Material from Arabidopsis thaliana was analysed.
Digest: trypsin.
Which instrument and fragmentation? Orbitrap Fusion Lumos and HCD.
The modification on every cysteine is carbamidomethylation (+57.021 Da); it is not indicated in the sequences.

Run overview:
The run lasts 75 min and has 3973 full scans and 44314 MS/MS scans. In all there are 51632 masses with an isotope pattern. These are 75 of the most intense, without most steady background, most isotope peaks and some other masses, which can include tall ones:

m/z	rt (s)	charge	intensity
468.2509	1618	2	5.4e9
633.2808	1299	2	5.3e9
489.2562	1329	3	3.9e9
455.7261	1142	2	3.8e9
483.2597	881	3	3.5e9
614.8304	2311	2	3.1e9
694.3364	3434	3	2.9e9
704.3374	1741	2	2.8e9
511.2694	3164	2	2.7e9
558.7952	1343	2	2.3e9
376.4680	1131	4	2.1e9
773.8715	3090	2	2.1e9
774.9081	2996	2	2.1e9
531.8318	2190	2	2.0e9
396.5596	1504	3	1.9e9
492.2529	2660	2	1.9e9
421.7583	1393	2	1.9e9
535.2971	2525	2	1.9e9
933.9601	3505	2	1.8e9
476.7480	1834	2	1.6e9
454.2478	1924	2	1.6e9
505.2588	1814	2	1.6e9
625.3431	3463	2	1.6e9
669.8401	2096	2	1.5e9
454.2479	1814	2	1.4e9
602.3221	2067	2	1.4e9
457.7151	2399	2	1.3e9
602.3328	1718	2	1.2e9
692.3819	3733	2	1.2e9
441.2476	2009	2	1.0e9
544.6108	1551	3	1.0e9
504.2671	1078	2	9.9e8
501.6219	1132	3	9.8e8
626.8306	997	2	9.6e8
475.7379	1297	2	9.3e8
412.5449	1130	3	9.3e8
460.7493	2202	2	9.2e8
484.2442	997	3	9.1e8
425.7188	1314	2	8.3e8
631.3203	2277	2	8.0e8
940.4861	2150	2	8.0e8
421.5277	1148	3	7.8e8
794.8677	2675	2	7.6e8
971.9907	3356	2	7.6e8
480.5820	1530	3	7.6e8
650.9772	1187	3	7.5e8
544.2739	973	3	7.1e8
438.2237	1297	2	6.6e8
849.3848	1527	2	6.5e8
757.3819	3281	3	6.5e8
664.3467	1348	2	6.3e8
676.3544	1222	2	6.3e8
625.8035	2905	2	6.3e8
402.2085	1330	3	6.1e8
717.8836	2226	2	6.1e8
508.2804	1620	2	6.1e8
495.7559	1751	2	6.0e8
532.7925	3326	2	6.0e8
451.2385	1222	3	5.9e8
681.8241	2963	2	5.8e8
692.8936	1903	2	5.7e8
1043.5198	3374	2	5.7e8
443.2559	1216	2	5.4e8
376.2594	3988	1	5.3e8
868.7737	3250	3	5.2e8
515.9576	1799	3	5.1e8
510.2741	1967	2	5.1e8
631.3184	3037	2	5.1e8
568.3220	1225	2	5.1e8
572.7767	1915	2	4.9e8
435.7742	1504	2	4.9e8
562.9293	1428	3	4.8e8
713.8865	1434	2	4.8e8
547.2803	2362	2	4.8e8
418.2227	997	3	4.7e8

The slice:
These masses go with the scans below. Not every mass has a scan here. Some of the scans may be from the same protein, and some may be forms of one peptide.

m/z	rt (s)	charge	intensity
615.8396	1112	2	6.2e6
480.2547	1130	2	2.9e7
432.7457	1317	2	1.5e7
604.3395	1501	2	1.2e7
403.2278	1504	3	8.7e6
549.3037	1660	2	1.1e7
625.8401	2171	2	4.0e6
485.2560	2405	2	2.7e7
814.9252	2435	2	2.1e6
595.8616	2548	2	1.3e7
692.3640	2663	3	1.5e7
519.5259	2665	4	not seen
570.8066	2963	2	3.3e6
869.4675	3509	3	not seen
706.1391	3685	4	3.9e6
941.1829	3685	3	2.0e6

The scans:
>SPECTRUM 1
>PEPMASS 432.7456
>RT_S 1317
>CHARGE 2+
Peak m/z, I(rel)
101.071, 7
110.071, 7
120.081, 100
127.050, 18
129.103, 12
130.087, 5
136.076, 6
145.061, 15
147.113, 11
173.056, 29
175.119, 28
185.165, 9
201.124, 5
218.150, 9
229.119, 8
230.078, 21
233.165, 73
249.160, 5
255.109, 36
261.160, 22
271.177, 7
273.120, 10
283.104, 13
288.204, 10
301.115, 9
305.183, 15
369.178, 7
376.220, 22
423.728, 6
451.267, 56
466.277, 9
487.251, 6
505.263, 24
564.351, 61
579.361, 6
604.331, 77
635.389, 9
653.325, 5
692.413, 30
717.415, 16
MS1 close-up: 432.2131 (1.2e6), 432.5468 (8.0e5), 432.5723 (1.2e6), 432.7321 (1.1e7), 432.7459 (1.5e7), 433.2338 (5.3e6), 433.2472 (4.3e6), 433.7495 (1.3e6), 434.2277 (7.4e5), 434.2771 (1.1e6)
Putative peptide: FLVEASAK
Estimated probability: 0.95
Protein: Isoflavone reductase homolog P3 (At1g75280, P52577)
Fragment matches:
120.081	F immonium
604.331	y(6)
233.165	a(2)
505.263	y(5)
376.220	y(4)
261.160	b(2)
717.415	y(7)
305.183	y(3)
129.103	y(1)-H2O
147.113	y(1)
218.150	y(2)
229.119	VE internal
487.251	y(5)-H2O
201.124	y(2)-NH3
130.087	y(1)-NH3
Probable co-eluting peptide: GDGAIYLR [z=2] - b(2) 173.056, y(1) 175.119, b(3) 230.078, y(2) 288.204, b(4) 301.115, y(3) 451.267, y(4) 564.351, y(5) 635.389, y(6) 692.413

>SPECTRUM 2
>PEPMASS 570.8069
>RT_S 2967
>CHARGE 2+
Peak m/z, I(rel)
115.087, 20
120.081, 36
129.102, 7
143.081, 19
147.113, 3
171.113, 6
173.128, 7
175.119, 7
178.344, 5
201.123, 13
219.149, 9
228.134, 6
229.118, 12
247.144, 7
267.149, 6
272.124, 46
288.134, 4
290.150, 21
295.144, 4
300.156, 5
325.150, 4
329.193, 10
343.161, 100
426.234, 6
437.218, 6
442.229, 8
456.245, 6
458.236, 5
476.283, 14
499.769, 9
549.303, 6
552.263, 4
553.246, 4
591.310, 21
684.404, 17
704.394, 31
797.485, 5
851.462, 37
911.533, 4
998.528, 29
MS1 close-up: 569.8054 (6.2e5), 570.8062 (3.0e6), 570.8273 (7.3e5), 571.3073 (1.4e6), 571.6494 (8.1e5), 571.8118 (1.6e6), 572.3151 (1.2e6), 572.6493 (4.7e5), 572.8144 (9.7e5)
Putative peptide: (carb)-VFFLDGSGKK
Estimated probability: 0.85
Protein: Soluble inorganic pyrophosphatase 6, chloroplastic (PPA6, Q9LXC9)
Fragment matches:
851.462	y(8)
120.081	F immonium
704.394	y(7)
998.528	y(9)
290.150	b(2)
591.310	y(6)
115.087	a(1)
143.081	b(1)
476.283	y(5)
201.123	LD-CO internal
229.118	LD internal
499.769	y(9)²⁺
129.102	y(1)-H2O
426.234	y(8)²⁺
267.149	FF-CO internal
437.218	b(3)
295.144	FF internal
147.113	y(1)

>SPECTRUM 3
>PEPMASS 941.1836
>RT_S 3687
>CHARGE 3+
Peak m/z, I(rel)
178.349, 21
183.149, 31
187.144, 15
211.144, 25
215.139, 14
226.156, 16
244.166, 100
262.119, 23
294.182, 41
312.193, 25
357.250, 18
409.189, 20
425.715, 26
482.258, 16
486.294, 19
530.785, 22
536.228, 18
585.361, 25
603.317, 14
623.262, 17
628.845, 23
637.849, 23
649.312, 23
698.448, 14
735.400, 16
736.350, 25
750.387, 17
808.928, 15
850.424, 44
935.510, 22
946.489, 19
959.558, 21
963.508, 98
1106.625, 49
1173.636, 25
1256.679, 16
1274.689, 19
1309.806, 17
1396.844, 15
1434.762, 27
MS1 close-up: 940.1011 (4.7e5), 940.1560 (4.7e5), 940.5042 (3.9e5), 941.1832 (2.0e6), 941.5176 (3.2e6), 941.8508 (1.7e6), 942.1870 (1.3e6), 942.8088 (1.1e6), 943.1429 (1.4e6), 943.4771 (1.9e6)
Putative peptide: KVSPWHDIPLTLGDGVFNFIVEIPK
Estimated probability: 0.99
Protein: Soluble inorganic pyrophosphatase 6, chloroplastic (PPA6, Q9LXC9)
Fragment matches:
244.166	y(2)
963.508	b(8)
1106.625	y(9)
850.424	b(7)
294.182	PLT-H2O internal
1434.762	y(13)
425.715	b(7)²⁺
211.144	b(2)-NH3
312.193	PLT internal
585.361	y(5)
1173.636	b(10)
637.849	b(11)²⁺
262.119	FN internal
649.312	PWHDI internal
628.845	b(11)-H2O²⁺
935.510	parent-NH3³⁺
530.785	b(9)²⁺
959.558	y(8)
409.189	FNF internal
946.489	b(8)-NH3
1274.689	b(11)
486.294	y(4)
536.228	PWHD internal
357.250	y(3)
482.258	b(8)²⁺
226.156	y(2)-H2O
1256.679	b(11)-H2O
735.400	b(6)
808.928	b(15)²⁺
187.144	LT-CO internal
698.448	y(6)
215.139	LT internal

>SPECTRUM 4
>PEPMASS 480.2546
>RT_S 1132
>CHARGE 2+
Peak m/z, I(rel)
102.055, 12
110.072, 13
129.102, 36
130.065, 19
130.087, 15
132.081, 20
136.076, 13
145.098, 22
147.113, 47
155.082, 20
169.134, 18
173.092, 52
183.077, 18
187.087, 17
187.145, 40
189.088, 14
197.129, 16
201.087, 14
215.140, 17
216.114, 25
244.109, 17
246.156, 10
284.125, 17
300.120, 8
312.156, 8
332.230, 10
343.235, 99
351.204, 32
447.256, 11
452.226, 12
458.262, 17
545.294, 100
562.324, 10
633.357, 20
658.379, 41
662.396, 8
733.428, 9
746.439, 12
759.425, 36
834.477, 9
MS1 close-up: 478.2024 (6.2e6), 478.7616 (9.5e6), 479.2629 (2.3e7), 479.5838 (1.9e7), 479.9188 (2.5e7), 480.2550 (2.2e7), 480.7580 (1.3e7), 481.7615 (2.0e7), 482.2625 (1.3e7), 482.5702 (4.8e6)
Putative peptide: EATLSDPVK
Estimated probability: 0.99
Protein: Isoflavone reductase homolog P3 (At1g75280, P52577)
Fragment matches:
545.294	y(5)
343.235	y(3)
173.092	a(2)
147.113	y(1)
658.379	y(6)
187.145	TL-CO internal
759.425	y(7)
129.102	y(1)-H2O
183.077	b(2)-H2O
169.134	PV-CO internal
215.140	TL internal
284.125	b(3)-H2O
458.262	y(4)
197.129	PV internal
130.087	y(1)-NH3
201.087	b(2)
102.055	a(1)
312.156	DPV internal
300.120	SDP internal

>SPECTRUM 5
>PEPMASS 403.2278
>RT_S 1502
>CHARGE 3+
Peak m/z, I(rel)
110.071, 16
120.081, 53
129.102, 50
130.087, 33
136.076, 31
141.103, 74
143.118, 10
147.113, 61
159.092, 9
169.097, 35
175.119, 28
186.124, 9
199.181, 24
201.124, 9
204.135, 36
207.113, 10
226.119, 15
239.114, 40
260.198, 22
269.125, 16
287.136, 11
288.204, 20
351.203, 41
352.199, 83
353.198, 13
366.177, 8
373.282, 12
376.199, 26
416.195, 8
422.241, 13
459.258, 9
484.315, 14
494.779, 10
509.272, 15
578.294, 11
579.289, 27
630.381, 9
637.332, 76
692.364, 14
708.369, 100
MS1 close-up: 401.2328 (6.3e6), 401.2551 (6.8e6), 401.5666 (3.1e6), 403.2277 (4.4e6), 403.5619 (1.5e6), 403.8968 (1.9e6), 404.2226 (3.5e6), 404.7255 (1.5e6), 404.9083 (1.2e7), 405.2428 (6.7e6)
Putative peptide: THLPEEQLLK
Estimated probability: 0.99
Protein: Isoflavone reductase homolog P3 (At1g75280, P52577)
Fragment matches:
352.199	b(3)
147.113	y(1)
129.102	y(1)-H2O
239.114	b(2)
130.087	y(1)-NH3
260.198	y(2)
110.071	H immonium
484.315	y(4)-NH3
373.282	y(3)
578.294	b(5)
630.381	y(5)

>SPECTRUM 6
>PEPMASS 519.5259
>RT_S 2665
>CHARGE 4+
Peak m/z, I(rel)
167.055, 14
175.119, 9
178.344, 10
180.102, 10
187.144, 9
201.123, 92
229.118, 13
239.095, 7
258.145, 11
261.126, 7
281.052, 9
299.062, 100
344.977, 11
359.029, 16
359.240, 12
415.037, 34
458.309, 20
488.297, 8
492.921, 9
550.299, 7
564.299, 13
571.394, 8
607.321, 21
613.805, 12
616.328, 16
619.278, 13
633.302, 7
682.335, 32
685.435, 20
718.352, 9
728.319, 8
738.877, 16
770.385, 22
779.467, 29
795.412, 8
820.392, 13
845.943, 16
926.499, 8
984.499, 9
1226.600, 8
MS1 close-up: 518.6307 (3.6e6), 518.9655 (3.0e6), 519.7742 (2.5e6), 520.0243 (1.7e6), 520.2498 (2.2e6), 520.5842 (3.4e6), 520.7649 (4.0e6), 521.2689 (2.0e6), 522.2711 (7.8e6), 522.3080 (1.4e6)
Putative peptide: DLGVTILHGDLNDHESLVK
Estimated probability: 0.90
Protein: Isoflavone reductase homolog P3 (At1g75280, P52577)
Fragment matches:
201.123	a(2)
738.877	y(13)²⁺
616.328	y(17)³⁺
845.943	y(15)²⁺
229.118	b(2)
564.299	y(15)³⁺
613.805	y(11)²⁺
258.145	a(3)
492.921	y(13)³⁺
1226.600	y(11)
795.412	y(14)²⁺
Probable co-eluting peptide: RSSLYYVNLVAIR [z=3] - y(1) 175.119, y(3) 359.240, y(4) 458.309, y(5) 571.394, b(5) 607.321, y(6) 685.435, b(6) 770.385

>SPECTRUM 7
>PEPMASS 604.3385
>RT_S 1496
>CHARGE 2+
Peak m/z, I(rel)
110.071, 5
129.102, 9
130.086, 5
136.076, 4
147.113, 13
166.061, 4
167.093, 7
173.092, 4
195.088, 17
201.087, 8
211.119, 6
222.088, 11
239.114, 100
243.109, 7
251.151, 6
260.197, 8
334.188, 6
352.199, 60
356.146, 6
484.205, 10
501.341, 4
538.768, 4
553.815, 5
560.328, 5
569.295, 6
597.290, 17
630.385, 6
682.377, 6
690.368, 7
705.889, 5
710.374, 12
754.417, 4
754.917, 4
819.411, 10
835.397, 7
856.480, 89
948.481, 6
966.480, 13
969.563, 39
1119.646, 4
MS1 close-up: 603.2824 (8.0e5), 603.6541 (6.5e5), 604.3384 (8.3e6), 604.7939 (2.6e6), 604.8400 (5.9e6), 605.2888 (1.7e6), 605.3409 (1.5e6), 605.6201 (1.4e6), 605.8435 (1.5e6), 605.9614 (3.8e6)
Same neutral mass as scan 5, at another charge and at about the same time. Shared peaks include that scan's b(2), b(3), y(1), y(2) and y(5).
Putative peptide: THLPEEQLLK
Estimated probability: 0.99
Protein: Isoflavone reductase homolog P3 (At1g75280, P52577)
Fragment matches:
239.114	b(2)
856.480	y(7)
352.199	b(3)
969.563	y(8)
597.290	PEEQL internal
147.113	y(1)
710.374	PEEQLL internal
484.205	PEEQ internal
129.102	y(1)-H2O
260.197	y(2)
835.397	b(7)
211.119	a(2)
948.481	b(8)
334.188	b(3)-H2O
356.146	PEE internal
630.385	y(5)
251.151	HL internal
110.071	H immonium
130.086	y(1)-NH3
553.815	y(9)²⁺
501.341	y(4)

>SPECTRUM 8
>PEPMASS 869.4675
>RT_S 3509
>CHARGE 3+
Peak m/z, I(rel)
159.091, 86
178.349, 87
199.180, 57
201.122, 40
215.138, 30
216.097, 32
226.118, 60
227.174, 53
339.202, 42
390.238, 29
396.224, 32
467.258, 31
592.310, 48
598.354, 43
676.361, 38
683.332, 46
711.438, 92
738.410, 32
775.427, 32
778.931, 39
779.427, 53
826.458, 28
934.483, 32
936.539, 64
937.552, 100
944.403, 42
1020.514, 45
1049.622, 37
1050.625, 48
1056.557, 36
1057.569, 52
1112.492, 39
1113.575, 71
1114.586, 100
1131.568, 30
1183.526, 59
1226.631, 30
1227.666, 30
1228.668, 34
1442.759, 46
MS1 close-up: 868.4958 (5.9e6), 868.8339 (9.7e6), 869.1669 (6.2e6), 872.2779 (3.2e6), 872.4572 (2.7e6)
Putative peptide: ILYIKPSNNTLSMNEIVTLWEK
Estimated probability: 0.60
Protein: Isoflavone reductase homolog P3 (At1g75280, P52577), if the peptide is right
Fragment matches:
1114.586	y(9)-NH3
711.438	b(6)-NH3
159.091	W immonium
1113.575	y(9)-H2O
199.180	a(2)
227.174	b(2)
676.361	y(5)
775.427	y(6)
738.410	b(13)²⁺
390.238	b(3)

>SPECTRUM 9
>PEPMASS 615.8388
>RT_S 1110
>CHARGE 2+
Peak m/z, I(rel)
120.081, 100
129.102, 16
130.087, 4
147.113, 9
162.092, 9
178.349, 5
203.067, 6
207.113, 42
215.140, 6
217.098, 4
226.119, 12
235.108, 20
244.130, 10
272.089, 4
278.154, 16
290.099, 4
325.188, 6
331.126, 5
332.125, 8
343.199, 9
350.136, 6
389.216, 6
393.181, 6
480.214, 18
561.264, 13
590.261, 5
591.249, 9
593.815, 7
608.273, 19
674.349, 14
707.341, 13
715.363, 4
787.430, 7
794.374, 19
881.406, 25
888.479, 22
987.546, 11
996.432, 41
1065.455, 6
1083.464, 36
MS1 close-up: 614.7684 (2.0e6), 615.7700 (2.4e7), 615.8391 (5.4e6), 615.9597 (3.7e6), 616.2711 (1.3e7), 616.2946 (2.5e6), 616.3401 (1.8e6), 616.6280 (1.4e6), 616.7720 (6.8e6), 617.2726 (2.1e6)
Putative peptide: DKVTILGDGNAK
Estimated probability: 0.99
Protein: Isoflavone reductase homolog P3 (At1g75280, P52577)
Fragment matches:
888.479	y(9)
129.102	y(1)-H2O
674.349	y(7)
561.264	y(6)
226.119	b(2)-H2O
987.546	y(10)
244.130	b(2)
147.113	y(1)
343.199	b(3)
787.430	y(8)
325.188	b(3)-H2O
389.216	y(4)
130.087	y(1)-NH3
Probable co-eluting peptide: FSDSSVQSDMK [z=2] - b(2) 235.108, y(2) 278.154, b(3) 350.136, y(3) 393.181, y(4) 480.214, y(5) 608.273, y(6) 707.341, y(7) 794.374, y(8) 881.406, y(9) 996.432, y(10) 1083.464

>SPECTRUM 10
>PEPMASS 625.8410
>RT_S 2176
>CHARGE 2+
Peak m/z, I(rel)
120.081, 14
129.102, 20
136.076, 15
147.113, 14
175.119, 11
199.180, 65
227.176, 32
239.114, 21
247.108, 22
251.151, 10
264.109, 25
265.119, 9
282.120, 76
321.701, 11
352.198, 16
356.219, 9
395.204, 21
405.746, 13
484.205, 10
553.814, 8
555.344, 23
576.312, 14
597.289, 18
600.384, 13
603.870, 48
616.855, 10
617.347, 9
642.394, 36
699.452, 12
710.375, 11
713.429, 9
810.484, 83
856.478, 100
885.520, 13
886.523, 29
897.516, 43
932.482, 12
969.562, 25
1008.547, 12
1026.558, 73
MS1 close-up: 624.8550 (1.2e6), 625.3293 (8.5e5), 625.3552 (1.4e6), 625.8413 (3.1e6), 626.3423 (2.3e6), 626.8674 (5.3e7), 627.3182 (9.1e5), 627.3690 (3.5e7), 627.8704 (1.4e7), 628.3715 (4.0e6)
Putative peptide: (carb)-THLPEEQLLK
Estimated probability: 0.35
Protein: Isoflavone reductase homolog P3 (At1g75280, P52577), if the peptide is right
Fragment matches:
856.478	y(7)
282.120	b(2)
969.562	y(8)
264.109	b(2)-H2O
395.204	b(3)
129.102	y(1)-H2O
597.289	PEEQL internal
147.113	y(1)
710.375	PEEQLL internal
484.205	PEEQ internal
553.814	y(9)²⁺

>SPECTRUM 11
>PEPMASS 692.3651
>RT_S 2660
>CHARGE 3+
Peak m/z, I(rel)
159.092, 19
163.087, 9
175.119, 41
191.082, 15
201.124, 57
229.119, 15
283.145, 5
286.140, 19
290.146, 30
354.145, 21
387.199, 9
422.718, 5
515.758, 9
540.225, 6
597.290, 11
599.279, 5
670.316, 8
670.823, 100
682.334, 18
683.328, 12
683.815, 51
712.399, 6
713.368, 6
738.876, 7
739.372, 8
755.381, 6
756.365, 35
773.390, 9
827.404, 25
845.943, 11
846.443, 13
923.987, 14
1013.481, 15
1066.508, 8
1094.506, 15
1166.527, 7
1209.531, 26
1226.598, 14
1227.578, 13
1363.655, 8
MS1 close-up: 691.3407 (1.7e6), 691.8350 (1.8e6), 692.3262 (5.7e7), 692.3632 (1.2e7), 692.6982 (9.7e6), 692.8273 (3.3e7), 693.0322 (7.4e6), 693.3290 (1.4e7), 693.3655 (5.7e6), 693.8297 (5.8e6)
Same neutral mass as scan 6, in a different charge state and at about the same time. The peaks in common include that scan's b(2), y(11), y(13)²⁺ and y(15)²⁺.
Putative peptide: DLGVTILHGDLNDHESLVK
Estimated probability: 0.90
Protein: Isoflavone reductase homolog P3 (At1g75280, P52577)
Fragment matches:
201.124	a(2)
286.140	b(3)
229.119	b(2)
923.987	y(17)²⁺
1226.598	y(11)
846.443	y(15)²⁺ iso1
845.943	y(15)²⁺
1363.655	y(12)
739.372	y(13)²⁺ iso1
738.876	y(13)²⁺
712.399	y(6)

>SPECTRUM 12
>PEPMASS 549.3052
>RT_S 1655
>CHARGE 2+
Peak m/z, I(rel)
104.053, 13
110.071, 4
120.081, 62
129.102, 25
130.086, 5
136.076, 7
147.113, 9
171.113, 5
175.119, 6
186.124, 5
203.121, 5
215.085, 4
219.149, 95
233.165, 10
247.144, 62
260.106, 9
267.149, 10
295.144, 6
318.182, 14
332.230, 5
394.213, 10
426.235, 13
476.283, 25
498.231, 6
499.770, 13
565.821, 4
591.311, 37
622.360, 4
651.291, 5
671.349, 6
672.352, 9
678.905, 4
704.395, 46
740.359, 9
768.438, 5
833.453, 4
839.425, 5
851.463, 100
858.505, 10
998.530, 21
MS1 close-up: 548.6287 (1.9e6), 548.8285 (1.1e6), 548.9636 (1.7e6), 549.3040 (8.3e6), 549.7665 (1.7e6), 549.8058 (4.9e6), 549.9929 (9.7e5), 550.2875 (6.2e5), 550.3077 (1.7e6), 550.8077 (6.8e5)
Relative to scan 2, the neutral mass is about 43.00 Da lighter. The peaks in common include that scan's y(1), y(5), y(6), y(7), y(8), y(8)²⁺, y(9) and y(9)²⁺. Shifted by that mass: that scan's b(2) to 247.144, b(3) to 394.213.
Putative peptide: VFFLDGSGKK
Estimated probability: 0.99
Protein: Soluble inorganic pyrophosphatase 6, chloroplastic (PPA6, Q9LXC9)
Fragment matches:
851.463	y(8)
219.149	a(2)
247.144	b(2)
120.081	F immonium
704.395	y(7)
591.311	y(6)
129.102	y(1)-H2O
476.283	y(5)
998.530	y(9)
499.770	y(9)²⁺
426.235	y(8)²⁺
267.149	FF-CO internal
394.213	b(3)
147.113	y(1)
295.144	FF internal
186.124	GK internal
332.230	y(3)
130.086	y(1)-NH3
833.453	y(8)-H2O
Probable co-eluting peptide: GAMVIEHDNL [z=2] - b(3) 260.106, y(4) 498.231, y(6) 740.359, y(7) 839.425

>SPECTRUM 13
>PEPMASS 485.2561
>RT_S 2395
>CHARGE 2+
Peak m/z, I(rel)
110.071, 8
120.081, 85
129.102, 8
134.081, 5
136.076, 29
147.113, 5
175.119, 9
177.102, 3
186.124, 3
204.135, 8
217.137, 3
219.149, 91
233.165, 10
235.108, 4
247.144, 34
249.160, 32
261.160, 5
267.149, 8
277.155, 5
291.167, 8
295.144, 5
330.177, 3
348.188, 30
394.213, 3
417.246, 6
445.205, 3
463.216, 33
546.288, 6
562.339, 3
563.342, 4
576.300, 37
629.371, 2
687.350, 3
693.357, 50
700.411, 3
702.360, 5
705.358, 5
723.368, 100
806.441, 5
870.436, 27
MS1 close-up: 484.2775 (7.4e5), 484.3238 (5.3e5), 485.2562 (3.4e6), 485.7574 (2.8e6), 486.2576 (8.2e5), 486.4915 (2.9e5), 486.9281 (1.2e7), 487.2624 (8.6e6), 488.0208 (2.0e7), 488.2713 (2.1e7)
Relative to scan 12, this peptide measures about 128.10 Da lighter. The peaks in common include that scan's b(2), b(3) and y(1). Moved by the same mass: scan 12's y(3) to 204.135 (y(2) here), y(5) to 348.188 (y(4) here), y(6) to 463.216 (y(5) here), y(7) to 576.300 (y(6) here), y(8) to 723.368 (y(7) here).
Putative peptide: VFFLDGSGK
Estimated probability: 0.99
Protein: Soluble inorganic pyrophosphatase 6, chloroplastic (PPA6, Q9LXC9)
Fragment matches:
723.368	y(7)
219.149	a(2)
120.081	F immonium
576.300	y(6)
247.144	b(2)
463.216	y(5)
348.188	y(4)
870.436	y(8)
233.165	FL-CO internal
267.149	FF-CO internal
204.135	y(2)
129.102	y(1)-H2O
291.167	y(3)
295.144	FF internal
705.358	y(7)-H2O
261.160	FL internal
147.113	y(1)
394.213	b(3)
445.205	y(5)-H2O
330.177	y(4)-H2O
186.124	y(2)-H2O

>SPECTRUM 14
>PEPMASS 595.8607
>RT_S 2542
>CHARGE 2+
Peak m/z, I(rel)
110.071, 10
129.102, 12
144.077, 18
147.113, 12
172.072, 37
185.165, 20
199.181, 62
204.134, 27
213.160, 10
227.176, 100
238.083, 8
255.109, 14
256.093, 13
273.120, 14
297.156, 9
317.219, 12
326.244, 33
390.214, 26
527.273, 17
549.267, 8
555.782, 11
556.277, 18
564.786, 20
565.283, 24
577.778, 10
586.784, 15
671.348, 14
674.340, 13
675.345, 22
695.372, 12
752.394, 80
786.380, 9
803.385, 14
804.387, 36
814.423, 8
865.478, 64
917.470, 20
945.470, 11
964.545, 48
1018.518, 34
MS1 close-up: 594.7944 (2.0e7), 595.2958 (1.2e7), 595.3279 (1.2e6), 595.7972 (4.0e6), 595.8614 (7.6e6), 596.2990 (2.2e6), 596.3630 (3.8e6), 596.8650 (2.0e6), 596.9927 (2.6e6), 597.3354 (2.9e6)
Putative peptide: ILVIGGTGYIGK
Estimated probability: 0.99
Protein: Isoflavone reductase homolog P3 (At1g75280, P52577)
Fragment matches:
227.176	b(2)
752.394	y(8)
865.478	y(9)
199.181	a(2)
964.545	y(10)
326.244	b(3)
204.134	y(2)
185.165	LV-CO internal
273.120	GGTG internal
317.219	y(3)
695.372	y(7)
129.102	y(1)-H2O
147.113	y(1)
213.160	LV internal

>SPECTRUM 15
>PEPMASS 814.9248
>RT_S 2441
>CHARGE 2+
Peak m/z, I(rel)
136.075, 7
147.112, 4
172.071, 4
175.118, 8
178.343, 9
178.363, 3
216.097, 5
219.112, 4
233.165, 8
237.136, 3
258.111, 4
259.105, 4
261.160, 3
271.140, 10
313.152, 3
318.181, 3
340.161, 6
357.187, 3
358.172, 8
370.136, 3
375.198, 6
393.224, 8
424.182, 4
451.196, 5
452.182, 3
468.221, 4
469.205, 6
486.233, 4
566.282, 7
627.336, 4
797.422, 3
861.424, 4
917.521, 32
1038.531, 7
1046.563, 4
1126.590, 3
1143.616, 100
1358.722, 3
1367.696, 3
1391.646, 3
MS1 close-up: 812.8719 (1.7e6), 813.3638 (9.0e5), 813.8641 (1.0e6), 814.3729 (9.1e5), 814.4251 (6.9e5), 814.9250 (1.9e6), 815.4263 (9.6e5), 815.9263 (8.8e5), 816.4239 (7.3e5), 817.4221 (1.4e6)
Putative peptide: VGNSQPEPNSLIAFR
Estimated probability: 0.99
Protein: Plant UBX domain-containing protein 7 (PUX7, Q94JZ8)
Fragment matches:
1143.616	y(10)
917.521	y(8)
271.140	b(3)
358.172	b(4)
393.224	y(3)
175.118	y(1)
469.205	b(5)-NH3
340.161	b(4)-H2O
216.097	SQ internal
219.112	AF internal
1046.563	y(9)
468.221	b(5)-H2O
259.105	GNS internal
486.233	b(5)
172.071	GN internal
627.336	y(11)-H2O²⁺
313.152	SQP internal
1126.590	y(10)-NH3

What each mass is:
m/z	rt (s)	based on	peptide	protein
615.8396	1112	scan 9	DKVTILGDGNAK	At1g75280
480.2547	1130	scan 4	EATLSDPVK	At1g75280
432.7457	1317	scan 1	FLVEASAK	At1g75280
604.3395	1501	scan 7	THLPEEQLLK	At1g75280
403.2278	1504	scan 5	THLPEEQLLK	At1g75280
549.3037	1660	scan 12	VFFLDGSGKK	PPA6
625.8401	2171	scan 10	(carb)-THLPEEQLLK (only a guess)	At1g75280, if the peptide is right
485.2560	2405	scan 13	VFFLDGSGK	PPA6
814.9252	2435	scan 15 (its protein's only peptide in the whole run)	VGNSQPEPNSLIAFR	PUX7 (rests on one peptide)
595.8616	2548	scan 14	ILVIGGTGYIGK	At1g75280
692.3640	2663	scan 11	DLGVTILHGDLNDHESLVK	At1g75280
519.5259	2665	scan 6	DLGVTILHGDLNDHESLVK	At1g75280
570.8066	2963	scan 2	(carb)-VFFLDGSGKK	PPA6
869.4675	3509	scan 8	ILYIKPSNNTLSMNEIVTLWEK (uncertain)	At1g75280, if the peptide is right
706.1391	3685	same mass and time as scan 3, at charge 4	KVSPWHDIPLTLGDGVFNFIVEIPK	PPA6
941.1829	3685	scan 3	KVSPWHDIPLTLGDGVFNFIVEIPK	PPA6

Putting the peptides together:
- Scans 1, 4, 5, 6, 7, 9, 11 and 14: 6 peptides of Isoflavone reductase homolog P3 (At1g75280, P52577). These scans cover residues 8-27, 38-46, 55-73, 177-188 and 244-253 of its 310 residues. Scans 8 and 10 may belong here too.
- Scans 2, 3, 12 and 13: 3 peptides of Soluble inorganic pyrophosphatase 6, chloroplastic (PPA6, Q9LXC9). These scans cover residues 80-113 of its 300 residues.